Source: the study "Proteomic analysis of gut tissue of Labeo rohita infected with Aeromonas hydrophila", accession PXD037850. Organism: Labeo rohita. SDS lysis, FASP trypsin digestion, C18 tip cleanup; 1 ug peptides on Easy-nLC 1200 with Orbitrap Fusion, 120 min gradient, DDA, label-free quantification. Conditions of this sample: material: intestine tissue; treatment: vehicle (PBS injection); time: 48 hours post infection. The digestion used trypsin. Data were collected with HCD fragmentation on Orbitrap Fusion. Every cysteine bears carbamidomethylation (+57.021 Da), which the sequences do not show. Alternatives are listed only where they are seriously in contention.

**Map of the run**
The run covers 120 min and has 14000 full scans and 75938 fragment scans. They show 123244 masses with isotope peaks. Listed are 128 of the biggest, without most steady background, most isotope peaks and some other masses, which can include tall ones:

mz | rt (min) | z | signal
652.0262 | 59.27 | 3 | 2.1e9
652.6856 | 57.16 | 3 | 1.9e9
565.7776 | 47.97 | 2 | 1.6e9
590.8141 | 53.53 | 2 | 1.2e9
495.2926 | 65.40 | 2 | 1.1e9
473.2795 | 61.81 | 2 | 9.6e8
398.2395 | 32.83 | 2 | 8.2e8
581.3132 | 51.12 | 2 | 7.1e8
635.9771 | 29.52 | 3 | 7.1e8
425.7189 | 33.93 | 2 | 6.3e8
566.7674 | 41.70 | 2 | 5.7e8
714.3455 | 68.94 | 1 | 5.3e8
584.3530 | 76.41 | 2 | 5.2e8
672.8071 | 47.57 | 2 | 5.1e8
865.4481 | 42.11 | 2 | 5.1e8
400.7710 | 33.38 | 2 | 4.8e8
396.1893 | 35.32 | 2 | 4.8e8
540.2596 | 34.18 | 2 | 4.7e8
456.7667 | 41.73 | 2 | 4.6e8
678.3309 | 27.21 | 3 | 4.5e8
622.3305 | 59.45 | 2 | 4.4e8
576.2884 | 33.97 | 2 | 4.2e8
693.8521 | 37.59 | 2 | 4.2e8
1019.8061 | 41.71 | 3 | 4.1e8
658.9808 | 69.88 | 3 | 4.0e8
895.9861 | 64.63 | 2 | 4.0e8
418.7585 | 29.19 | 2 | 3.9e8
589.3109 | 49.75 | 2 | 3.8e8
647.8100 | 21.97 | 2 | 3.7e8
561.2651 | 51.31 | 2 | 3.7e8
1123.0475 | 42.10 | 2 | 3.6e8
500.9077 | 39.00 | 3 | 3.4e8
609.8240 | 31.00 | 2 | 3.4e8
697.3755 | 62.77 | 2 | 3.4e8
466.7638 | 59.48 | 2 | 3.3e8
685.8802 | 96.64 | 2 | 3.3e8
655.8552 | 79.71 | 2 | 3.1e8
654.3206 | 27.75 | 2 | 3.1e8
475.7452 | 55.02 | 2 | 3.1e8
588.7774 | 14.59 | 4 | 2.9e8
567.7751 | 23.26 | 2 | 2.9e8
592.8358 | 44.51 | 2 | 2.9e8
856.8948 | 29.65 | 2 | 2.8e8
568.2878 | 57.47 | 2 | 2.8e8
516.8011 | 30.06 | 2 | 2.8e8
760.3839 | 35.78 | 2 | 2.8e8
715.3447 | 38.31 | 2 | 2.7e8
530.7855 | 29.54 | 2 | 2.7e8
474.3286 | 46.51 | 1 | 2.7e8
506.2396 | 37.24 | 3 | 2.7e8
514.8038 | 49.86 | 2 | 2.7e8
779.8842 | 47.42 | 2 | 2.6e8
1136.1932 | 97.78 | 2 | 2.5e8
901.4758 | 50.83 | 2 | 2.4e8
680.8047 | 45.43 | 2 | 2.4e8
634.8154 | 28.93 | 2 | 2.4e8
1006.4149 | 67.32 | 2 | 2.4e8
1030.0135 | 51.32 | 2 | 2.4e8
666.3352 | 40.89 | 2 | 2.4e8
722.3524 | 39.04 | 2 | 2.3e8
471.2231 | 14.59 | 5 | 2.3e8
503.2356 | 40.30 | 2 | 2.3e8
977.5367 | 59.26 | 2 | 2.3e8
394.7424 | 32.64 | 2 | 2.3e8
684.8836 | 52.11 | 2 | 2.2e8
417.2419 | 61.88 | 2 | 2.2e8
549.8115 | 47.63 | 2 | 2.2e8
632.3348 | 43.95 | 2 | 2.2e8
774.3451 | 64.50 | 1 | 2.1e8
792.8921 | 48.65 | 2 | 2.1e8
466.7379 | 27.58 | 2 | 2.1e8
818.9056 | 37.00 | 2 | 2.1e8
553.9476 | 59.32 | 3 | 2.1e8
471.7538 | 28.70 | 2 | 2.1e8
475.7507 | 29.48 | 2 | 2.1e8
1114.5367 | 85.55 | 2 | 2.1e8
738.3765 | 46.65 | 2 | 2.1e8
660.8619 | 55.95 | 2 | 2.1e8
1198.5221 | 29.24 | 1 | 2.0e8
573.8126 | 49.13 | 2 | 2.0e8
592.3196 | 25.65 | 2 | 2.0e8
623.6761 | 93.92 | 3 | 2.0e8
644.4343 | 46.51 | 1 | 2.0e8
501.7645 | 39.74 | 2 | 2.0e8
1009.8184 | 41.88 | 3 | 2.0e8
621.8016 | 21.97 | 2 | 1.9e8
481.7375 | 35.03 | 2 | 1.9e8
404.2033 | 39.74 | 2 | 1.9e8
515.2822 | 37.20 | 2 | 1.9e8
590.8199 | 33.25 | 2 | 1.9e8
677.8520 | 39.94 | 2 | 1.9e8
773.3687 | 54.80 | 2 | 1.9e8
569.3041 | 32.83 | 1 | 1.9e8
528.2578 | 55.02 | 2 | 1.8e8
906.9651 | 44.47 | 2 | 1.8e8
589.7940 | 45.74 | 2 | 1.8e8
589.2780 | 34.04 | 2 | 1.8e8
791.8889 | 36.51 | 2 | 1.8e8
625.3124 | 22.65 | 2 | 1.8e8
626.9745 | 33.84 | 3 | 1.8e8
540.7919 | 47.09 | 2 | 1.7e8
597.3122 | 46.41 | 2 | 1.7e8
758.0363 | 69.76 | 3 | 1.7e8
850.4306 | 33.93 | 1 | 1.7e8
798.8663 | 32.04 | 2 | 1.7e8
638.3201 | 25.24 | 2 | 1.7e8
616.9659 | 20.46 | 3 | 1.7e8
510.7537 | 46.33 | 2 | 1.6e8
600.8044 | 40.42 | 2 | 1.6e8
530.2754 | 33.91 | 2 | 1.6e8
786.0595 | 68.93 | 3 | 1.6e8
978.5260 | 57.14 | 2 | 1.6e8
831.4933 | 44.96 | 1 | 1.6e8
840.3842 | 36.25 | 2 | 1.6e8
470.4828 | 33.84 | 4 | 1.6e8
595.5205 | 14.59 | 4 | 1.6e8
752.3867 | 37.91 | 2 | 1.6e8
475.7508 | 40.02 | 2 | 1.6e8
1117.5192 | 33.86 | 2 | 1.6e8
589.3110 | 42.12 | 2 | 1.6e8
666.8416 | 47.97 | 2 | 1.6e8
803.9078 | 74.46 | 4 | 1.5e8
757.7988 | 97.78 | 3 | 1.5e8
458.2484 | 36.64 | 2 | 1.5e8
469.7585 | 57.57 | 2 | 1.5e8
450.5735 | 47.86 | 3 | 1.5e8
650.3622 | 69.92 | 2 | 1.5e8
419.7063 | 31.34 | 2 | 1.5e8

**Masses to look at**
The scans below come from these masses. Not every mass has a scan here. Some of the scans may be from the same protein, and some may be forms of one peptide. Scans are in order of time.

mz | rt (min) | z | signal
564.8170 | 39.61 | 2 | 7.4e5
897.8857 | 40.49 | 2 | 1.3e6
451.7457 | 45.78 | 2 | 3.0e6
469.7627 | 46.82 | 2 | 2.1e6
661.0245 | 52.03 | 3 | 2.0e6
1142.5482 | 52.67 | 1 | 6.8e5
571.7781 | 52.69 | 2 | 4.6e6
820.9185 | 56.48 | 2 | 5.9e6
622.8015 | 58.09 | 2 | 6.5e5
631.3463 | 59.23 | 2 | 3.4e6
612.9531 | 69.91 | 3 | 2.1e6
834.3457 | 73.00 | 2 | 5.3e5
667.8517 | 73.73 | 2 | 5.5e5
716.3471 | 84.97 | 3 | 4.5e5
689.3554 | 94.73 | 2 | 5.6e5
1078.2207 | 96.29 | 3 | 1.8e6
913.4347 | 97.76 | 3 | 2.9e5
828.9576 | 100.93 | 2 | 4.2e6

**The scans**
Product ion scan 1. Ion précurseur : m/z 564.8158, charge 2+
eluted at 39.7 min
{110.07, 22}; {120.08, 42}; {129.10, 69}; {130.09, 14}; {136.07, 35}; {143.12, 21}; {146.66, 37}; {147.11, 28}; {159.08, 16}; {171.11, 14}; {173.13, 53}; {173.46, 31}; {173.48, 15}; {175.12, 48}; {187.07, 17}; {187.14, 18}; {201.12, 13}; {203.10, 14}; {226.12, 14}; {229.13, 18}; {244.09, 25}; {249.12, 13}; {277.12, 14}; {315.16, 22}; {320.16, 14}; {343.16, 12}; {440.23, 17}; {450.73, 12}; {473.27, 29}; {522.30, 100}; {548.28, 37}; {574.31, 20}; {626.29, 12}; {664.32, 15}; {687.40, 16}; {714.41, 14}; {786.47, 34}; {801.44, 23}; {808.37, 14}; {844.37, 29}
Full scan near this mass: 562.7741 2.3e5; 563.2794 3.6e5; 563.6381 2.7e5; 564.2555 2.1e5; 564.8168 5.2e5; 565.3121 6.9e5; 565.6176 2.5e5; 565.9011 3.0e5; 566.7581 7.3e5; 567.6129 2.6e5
Identified fragments:
- 129.10: y1-H2O
- 130.09: y1-NH3
- 147.11: y1
- 159.08: a2
- 187.07: b2
- 244.09: b3
- 315.16: a4
- 343.16: b4
- 473.27: y4
- 574.31: y5
- 687.40: y6
- 786.47: y7
Interpretation: GEGVVLTPQTK
Confidence: firm, 99%
Other candidates: none
From: Uncharacterized protein (ROHU_029444, A0A498LYM3)

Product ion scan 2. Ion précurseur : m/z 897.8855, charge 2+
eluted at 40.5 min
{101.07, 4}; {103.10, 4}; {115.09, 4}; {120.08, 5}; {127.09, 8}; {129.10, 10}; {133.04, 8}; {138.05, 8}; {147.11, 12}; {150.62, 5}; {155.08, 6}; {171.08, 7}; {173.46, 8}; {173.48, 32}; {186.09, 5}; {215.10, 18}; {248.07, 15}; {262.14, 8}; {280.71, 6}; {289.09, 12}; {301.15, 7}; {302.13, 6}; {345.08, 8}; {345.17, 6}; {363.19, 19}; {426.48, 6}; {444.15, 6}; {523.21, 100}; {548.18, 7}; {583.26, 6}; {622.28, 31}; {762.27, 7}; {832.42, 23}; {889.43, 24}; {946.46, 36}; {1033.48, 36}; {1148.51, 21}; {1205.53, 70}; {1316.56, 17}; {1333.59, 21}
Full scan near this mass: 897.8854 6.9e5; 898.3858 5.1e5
Identified fragments:
- 101.07: Imm-Q
- 127.09: GP-CO internal
- 129.10: y1-H2O
- 133.04: Imm-C(cam)
- 147.11: y1
- 155.08: GP internal
- 186.09: QG internal
- 215.10: b2
- 248.07: SC internal
- 262.14: y2
- 289.09: CQ internal
- 302.13: b3
- 345.17: y3-H2O
- 363.19: y3
- 444.15: b4-H2O
- 523.21: y4
- 622.28: y5
- 762.27: b7
- 832.42: y7
- 889.43: y8
- 946.46: y9
- 1033.48: y10
- 1148.51: y11
- 1205.53: y12
- 1316.56: y13-NH3
- 1333.59: y13
Interpretation: VDSCQGDSGGPLVCTDK
Confidence: firm, 99%
Other candidates: none
From: trypsin (ROHU_031855, A0A498LLL2)

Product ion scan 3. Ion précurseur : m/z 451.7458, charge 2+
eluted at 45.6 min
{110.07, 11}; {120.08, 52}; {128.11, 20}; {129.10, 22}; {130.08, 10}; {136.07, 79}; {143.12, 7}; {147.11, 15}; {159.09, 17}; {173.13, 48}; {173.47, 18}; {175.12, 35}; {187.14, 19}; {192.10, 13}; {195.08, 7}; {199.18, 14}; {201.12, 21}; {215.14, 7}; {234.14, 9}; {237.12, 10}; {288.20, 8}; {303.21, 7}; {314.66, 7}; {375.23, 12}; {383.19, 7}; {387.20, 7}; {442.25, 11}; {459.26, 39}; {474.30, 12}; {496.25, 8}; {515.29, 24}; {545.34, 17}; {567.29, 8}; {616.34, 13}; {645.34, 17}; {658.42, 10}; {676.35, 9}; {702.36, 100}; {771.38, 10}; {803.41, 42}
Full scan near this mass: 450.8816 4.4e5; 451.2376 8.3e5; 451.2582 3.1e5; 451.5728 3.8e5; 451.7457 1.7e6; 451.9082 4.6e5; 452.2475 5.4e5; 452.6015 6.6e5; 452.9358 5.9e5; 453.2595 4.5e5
Identified fragments:
- 159.09: Imm-W
- 173.13: a2
- 175.12: y1
- 201.12: b2
- 288.20: y2
- 314.66: y5-NH3++
- 459.26: y4
- 645.34: y5
- 702.36: y6
- 803.41: y7
Interpretation: VTGWGNLR
Confidence: firm, 99%
Other candidates: none
From: Prothrombin (ROHU_026980, A0A498MAL1)

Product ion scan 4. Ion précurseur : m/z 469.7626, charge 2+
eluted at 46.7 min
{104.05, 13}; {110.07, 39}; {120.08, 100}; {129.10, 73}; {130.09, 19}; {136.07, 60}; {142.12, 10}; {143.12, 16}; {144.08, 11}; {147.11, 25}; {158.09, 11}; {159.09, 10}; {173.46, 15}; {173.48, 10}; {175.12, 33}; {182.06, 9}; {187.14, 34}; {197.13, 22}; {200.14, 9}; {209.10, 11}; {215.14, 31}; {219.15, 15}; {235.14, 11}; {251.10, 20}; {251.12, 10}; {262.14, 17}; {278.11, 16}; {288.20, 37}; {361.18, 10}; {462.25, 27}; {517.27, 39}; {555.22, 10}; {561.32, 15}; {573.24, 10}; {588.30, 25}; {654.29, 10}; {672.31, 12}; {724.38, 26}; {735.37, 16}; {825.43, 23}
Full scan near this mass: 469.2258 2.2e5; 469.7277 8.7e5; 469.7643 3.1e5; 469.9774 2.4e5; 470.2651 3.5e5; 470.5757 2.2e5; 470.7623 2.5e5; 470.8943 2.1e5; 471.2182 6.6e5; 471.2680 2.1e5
Identified fragments:
- 129.10: y1-H2O
- 130.09: y1-NH3
- 136.07: Imm-Y
- 147.11: y1
- 187.14: a2
- 197.13: b2-H2O
- 215.14: b2
- 262.14: y2
- 462.25: y4
- 561.32: y5
- 724.38: y6
- 825.43: y7
Interpretation: ITYVSLDK
Confidence: firm, 99%
Other candidates: none
From: a variant or close relative of trypsin (ROHU_031855, A0A498LLL2)

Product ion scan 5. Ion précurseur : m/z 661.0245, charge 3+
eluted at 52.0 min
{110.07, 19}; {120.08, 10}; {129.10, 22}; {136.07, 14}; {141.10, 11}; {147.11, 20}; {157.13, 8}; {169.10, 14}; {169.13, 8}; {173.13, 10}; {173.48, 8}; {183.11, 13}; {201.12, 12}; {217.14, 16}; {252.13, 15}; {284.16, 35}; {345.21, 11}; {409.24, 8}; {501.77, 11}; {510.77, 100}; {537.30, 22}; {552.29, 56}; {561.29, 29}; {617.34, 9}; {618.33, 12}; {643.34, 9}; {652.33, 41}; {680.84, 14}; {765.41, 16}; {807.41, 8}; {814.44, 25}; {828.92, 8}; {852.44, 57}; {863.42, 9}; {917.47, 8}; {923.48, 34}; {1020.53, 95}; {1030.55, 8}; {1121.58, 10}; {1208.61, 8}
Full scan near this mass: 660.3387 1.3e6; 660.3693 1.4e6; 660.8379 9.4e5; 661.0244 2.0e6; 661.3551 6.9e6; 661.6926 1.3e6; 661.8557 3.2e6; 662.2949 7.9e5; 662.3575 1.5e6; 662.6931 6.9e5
Identified fragments:
- 110.07: Imm-H
- 120.08: Imm-F
- 129.10: y1-H2O
- 147.11: y1
- 345.21: y3
- 409.24: b4-NH3
- 814.44: y7
- 828.92: y14++
- 917.47: b8
- 1030.55: b9
Interpretation: KPVTFTNEIHPVCLPTK
Confidence: good, 90%
Other candidates: none
From: Prothrombin (ROHU_026980, A0A498MAL1)

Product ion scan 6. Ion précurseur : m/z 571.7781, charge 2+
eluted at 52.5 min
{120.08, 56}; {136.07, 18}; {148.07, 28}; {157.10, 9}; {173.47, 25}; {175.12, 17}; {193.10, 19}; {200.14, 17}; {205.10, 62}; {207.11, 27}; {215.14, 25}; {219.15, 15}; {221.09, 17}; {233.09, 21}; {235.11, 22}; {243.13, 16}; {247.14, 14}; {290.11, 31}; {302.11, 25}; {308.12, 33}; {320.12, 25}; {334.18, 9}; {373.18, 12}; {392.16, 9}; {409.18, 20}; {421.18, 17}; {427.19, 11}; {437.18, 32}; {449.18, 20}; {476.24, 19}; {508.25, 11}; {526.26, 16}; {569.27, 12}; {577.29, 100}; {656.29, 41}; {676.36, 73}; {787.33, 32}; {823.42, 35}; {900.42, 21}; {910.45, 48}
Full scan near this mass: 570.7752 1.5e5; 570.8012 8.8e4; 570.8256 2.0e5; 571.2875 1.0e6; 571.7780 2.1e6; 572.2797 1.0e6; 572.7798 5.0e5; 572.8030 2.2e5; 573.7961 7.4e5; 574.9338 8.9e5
Identified fragments:
- 136.07: Imm-Y
- 175.12: y1
- 215.14: a2
- 243.13: b2
- 569.27: y5
- 656.29: y6
- 787.33: y7
- 900.42: y8
Interpretation: ELLMSYSGSR
Confidence: firm, 99%
Other candidates: none
From: Prothrombin (ROHU_026980, A0A498MAL1)

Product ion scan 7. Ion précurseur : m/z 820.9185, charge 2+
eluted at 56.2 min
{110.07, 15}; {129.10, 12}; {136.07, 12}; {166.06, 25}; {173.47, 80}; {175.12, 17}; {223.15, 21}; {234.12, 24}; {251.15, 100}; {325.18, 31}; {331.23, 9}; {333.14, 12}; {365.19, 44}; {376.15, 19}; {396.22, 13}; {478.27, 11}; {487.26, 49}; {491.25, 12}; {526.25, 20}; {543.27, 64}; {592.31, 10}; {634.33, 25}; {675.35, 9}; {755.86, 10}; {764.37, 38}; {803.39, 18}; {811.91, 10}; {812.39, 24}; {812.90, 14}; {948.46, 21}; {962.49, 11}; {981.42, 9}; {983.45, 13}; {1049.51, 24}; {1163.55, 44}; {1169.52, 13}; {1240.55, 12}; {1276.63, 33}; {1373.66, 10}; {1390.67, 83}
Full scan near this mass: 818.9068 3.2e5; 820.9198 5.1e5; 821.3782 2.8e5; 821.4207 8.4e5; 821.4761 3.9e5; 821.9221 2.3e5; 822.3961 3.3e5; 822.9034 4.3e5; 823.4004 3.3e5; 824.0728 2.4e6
Identified fragments: nothing assigned
Interpretation: no peptide assigned

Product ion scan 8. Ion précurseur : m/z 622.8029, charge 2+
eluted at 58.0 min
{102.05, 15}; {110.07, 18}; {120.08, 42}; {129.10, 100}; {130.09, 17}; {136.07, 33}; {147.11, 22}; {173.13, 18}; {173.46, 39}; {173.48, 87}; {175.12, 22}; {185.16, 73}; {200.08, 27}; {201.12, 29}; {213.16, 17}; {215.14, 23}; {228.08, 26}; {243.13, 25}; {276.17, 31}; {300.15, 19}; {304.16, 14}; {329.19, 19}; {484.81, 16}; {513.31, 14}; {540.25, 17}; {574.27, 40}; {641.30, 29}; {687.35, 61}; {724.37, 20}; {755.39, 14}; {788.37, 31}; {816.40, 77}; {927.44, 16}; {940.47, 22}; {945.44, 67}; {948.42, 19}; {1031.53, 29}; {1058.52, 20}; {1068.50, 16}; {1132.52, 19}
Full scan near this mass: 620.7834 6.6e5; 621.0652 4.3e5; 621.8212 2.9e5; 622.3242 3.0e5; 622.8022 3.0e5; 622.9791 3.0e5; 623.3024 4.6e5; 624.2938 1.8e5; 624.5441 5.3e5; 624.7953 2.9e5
Identified fragments:
- 102.05: Imm-E
- 175.12: y1
- 300.15: b3
- 329.19: y3
- 574.27: y5
- 687.35: y6
- 816.40: y7
- 945.44: y8
- 1058.52: y9
Interpretation: ADLEELNMGPR
Confidence: firm, 99%
Other candidates: none
From: Arfaptin-2 (H4Q32_022336, A0ABQ8MC54)

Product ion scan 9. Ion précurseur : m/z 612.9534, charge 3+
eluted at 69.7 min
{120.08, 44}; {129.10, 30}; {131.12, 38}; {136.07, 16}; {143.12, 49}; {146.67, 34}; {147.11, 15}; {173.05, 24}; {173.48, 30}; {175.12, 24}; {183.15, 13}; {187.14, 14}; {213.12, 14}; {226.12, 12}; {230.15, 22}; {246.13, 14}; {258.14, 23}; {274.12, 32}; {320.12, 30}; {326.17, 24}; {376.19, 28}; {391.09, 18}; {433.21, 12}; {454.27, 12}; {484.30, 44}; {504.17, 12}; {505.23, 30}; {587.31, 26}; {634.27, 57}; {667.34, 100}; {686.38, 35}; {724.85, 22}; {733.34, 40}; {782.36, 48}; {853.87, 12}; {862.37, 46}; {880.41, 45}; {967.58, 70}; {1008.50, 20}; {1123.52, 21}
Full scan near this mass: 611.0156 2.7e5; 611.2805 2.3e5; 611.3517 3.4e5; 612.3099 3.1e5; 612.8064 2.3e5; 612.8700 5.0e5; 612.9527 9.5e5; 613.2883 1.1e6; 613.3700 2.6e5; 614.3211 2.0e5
Identified fragments:
- 120.08: Imm-F
- 175.12: y1
- 246.13: a2
- 274.12: b2
- 326.17: DPL internal
- 376.19: y4
- 391.09: CDD internal
- 454.27: PLDK internal
- 504.17: b4
- 505.23: y5
- 634.27: y6
- 667.34: y12++
- 724.85: y13++
- 733.34: y7
- 782.36: y14++
- 853.87: y15-NH3++
- 862.37: y15++
- 880.41: y8
- 1008.50: y9
- 1123.52: y10
Interpretation: LCDDPLDKFVEESGGR
Confidence: firm, 99%
Other candidates: none
From: Prothrombin (ROHU_026980, A0A498MAL1)

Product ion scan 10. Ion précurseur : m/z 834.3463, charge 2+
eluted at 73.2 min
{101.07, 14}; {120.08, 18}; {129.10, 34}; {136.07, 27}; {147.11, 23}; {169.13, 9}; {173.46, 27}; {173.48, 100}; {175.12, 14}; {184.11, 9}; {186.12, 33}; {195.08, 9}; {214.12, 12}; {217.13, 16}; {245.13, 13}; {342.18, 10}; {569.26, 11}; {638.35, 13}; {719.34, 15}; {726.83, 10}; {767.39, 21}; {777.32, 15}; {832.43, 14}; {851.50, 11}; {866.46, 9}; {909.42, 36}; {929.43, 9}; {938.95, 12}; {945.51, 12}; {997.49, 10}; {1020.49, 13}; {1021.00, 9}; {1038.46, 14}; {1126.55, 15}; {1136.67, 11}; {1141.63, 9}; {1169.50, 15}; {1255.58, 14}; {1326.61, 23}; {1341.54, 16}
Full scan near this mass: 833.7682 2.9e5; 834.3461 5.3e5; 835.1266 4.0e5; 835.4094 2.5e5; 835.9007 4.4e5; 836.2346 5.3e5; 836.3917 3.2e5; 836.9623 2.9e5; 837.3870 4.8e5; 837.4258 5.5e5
Identified fragments:
- 129.10: y1-H2O
- 136.07: Imm-Y
- 147.11: y1
- 184.11: a2
- 195.08: b2-NH3
- 569.26: y4
- 777.32: y13++
- 909.42: y7
- 1038.46: y8
- 1169.50: y9
- 1341.54: y11
Interpretation: NPDGDMEGPWCYVK
Confidence: firm, 99%
Other candidates: none
From: Prothrombin (ROHU_026980, A0A498MAL1)

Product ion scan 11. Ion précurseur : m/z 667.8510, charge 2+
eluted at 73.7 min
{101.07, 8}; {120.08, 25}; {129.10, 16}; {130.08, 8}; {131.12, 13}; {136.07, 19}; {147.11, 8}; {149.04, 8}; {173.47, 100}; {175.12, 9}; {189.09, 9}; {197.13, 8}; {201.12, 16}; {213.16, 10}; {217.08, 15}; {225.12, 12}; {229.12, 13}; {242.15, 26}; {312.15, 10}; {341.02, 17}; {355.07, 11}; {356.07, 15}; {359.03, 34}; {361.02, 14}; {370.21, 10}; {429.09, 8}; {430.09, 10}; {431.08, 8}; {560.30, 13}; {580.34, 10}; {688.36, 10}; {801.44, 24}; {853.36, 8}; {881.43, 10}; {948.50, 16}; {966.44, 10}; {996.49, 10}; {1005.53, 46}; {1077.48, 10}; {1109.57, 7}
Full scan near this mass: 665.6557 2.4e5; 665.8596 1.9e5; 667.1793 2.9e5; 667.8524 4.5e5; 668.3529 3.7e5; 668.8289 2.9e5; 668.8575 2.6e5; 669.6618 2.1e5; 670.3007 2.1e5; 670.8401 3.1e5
Identified fragments:
- 101.07: Imm-Q
- 120.08: Imm-F
- 129.10: y1-H2O
- 130.08: y1-NH3
- 147.11: y1
- 189.09: a2
- 217.08: b2
- 312.15: b3-H2O
- 560.30: y5
- 688.36: y6
- 801.44: y7
- 948.50: y8
- 1005.53: y9
Interpretation: DTIGFLQENGLK
Confidence: firm, 99%
Other candidates: none
From: Prothrombin (ROHU_026980, A0A498MAL1)

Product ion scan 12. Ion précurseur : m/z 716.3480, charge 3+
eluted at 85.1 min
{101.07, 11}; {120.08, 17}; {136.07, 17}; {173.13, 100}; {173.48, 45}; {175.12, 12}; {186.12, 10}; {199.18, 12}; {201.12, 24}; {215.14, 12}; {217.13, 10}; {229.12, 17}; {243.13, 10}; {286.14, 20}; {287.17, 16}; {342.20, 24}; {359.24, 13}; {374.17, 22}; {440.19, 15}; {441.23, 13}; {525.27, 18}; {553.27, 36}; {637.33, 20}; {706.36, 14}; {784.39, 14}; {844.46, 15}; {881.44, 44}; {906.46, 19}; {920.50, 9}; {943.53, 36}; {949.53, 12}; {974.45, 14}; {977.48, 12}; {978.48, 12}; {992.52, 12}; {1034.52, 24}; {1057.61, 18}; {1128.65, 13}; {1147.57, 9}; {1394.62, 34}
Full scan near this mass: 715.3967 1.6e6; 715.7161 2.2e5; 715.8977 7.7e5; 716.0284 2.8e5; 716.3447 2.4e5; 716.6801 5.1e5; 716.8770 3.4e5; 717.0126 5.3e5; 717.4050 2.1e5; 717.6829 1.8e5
Identified fragments:
- 120.08: Imm-F
- 136.07: Imm-Y
- 173.13: a2
- 175.12: y1
- 201.12: b2
- 359.24: y3
- 441.23: y7++
- 637.33: y5
- 784.39: y6
- 881.44: y7
- 1394.62: y11
Interpretation: SLGGTSHLPWDDPFYDIAR
Confidence: good, 90%
Other candidates: none
From: Prothrombin (ROHU_026980, A0A498MAL1)

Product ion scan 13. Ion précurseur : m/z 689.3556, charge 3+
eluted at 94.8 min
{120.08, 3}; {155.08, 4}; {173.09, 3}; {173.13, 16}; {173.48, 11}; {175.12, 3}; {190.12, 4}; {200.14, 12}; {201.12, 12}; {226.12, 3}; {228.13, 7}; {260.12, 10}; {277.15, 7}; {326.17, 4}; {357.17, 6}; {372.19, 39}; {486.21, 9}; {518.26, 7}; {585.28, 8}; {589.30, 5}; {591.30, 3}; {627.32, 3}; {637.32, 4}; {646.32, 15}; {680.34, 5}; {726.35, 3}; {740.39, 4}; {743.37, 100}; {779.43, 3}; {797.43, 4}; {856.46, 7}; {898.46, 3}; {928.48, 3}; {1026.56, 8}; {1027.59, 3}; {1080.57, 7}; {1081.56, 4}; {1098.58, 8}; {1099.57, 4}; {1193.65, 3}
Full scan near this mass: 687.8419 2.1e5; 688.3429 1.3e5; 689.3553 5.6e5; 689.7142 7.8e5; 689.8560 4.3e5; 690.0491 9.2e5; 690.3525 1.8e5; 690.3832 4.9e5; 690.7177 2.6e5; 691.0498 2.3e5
Identified fragments: nothing assigned
Interpretation: no confident match

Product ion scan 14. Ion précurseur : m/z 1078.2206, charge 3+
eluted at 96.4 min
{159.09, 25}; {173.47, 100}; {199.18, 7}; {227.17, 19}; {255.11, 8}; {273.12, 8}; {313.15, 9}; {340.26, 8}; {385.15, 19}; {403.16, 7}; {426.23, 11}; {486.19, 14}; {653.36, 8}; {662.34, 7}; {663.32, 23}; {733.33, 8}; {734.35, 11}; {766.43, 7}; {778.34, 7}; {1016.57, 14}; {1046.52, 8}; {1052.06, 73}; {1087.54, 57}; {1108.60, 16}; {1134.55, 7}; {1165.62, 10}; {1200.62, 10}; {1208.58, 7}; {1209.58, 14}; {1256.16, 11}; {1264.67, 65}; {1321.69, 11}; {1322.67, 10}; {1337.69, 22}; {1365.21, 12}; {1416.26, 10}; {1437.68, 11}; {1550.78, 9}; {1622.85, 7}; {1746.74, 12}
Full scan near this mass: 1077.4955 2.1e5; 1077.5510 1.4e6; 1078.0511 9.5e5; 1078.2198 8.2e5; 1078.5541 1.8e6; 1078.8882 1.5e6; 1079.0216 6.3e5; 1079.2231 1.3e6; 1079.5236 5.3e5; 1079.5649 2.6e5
Identified fragments:
- 159.09: Imm-W
- 313.15: NPT internal
- 385.15: b3-H2O
- 403.16: b3
- 426.23: PTNL internal
- 486.19: b4-H2O
- 653.36: PSVLQQ internal
- 663.32: y5
- 778.34: y6
- 1052.06: y18++
- 1087.54: y9
- 1108.60: y19++
- 1165.62: y20++
- 1200.62: y10
- 1256.16: y22-NH3++
- 1264.67: y22++
- 1321.69: y23++
- 1337.69: y11
- 1365.21: y24++
Interpretation: ESWTSNPTNLPSVLQQIHLPIVDQSICR
Confidence: good, 90%
Other candidates: none
From: Prothrombin (ROHU_026980, A0A498MAL1)

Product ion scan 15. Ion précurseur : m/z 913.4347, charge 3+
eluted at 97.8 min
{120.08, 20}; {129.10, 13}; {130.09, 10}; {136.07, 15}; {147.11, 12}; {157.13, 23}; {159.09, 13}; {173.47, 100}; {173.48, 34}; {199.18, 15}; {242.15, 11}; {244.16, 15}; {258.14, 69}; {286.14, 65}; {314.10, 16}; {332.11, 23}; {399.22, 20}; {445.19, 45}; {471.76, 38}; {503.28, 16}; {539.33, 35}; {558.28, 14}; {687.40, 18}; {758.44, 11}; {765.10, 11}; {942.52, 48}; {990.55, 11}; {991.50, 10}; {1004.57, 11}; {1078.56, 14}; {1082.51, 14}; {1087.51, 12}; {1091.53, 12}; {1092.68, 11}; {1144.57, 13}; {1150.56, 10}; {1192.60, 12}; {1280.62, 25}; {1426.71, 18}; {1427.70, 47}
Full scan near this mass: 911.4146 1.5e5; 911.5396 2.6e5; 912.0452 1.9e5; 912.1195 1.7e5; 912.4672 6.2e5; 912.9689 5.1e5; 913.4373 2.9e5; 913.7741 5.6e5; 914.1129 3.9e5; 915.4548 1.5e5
Identified fragments:
- 129.10: y1-H2O
- 130.09: y1-NH3
- 147.11: y1
- 286.14: DLG internal
- 314.10: b3-H2O
- 332.11: b3
- 445.19: b4
- 471.76: y9++
- 503.28: y4
- 558.28: b5
- 687.40: y6
- 758.44: y7
- 942.52: y9
- 1082.51: y21-NH3++
- 1144.57: y11
Interpretation: (+42.01)-SSDLLVDLHDDLGGDDSPSAALDQLK
Confidence: good, 90%
Other candidates: none
From: Prothrombin (ROHU_026980, A0A498MAL1)

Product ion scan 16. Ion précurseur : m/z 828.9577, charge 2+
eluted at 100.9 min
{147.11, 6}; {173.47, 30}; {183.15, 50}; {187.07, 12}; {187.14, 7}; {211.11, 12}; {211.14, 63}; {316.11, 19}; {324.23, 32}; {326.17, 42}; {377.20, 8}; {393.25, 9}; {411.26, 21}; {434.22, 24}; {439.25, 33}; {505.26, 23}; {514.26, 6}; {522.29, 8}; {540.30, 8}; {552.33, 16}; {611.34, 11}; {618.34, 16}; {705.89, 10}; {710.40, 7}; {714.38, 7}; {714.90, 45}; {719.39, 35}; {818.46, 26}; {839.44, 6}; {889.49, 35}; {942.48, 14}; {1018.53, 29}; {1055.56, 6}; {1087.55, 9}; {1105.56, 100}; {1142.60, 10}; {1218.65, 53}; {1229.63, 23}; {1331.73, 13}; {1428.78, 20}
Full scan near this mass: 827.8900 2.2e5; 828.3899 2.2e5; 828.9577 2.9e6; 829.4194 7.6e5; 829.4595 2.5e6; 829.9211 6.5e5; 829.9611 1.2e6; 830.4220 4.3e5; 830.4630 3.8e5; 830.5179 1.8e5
Identified fragments:
- 147.11: y1
- 183.15: PL-CO internal
- 211.11: b2-H2O
- 211.14: PL internal
- 324.23: PLL internal
- 326.17: b3
- 377.20: y3
- 411.26: a4
- 434.22: y4
- 439.25: b4
- 505.26: y5
- 540.30: PLLSE internal
- 552.33: b5
- 611.34: PLLSEA internal
- 618.34: y6
- 705.89: y14-H2O++
- 714.90: y14++
- 719.39: y7
- 818.46: y8
- 839.44: b8
- 889.49: y9
- 1018.53: y10
- 1087.55: y11-H2O
- 1105.56: y11
- 1218.65: y12
- 1331.73: y13
- 1428.78: y14
Interpretation: (+42.01)-SVPLLSEAVTLAGTEK
Confidence: firm, 99%
Other candidates: none
From: palmitoyl-protein hydrolase (H4Q32_006213, A0ABQ8LR75)

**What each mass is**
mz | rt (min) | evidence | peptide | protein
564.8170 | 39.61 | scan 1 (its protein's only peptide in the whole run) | GEGVVLTPQTK | Uncharacterized protein (A0A498LYM3) (rests on one peptide)
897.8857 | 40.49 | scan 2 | VDSCQGDSGGPLVCTDK | trypsin (A0A498LLL2)
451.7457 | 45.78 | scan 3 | VTGWGNLR | Prothrombin (A0A498MAL1)
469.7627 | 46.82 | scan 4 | ITYVSLDK | a variant or close relative of trypsin (A0A498LLL2)
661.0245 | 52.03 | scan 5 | KPVTFTNEIHPVCLPTK | Prothrombin (A0A498MAL1)
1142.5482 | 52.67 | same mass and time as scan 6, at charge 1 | ELLMSYSGSR | Prothrombin (A0A498MAL1)
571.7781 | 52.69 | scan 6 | ELLMSYSGSR | Prothrombin (A0A498MAL1)
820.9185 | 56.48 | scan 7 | no label | -
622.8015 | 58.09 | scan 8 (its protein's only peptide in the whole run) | ADLEELNMGPR | Arfaptin-2 (A0ABQ8MC54) (rests on one peptide)
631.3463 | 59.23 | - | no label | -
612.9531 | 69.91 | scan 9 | LCDDPLDKFVEESGGR | Prothrombin (A0A498MAL1)
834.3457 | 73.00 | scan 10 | NPDGDMEGPWCYVK | Prothrombin (A0A498MAL1)
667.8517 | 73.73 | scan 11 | DTIGFLQENGLK | Prothrombin (A0A498MAL1)
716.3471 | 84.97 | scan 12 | SLGGTSHLPWDDPFYDIAR | Prothrombin (A0A498MAL1)
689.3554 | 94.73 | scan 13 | no label | -
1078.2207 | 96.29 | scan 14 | ESWTSNPTNLPSVLQQIHLPIVDQSICR | Prothrombin (A0A498MAL1)
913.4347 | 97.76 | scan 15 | (+42.01)-SSDLLVDLHDDLGGDDSPSAALDQLK | Prothrombin (A0A498MAL1)
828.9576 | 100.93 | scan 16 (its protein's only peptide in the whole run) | (+42.01)-SVPLLSEAVTLAGTEK | palmitoyl-protein hydrolase (A0ABQ8LR75) (rests on one peptide)

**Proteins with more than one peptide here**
- Scans 2 and 4: 2 peptides of trypsin (ROHU_031855, A0A498LLL2) or of its close relatives.
- Scans 3, 5, 6, 9, 10, 11, 12, 14 and 15: 9 peptides of Prothrombin (ROHU_026980, A0A498MAL1). These scans cover residues 189-202, 217-232, 275-284, 391-407, 422-457, 500-525, 549-567 and 764-775 of its 932 residues.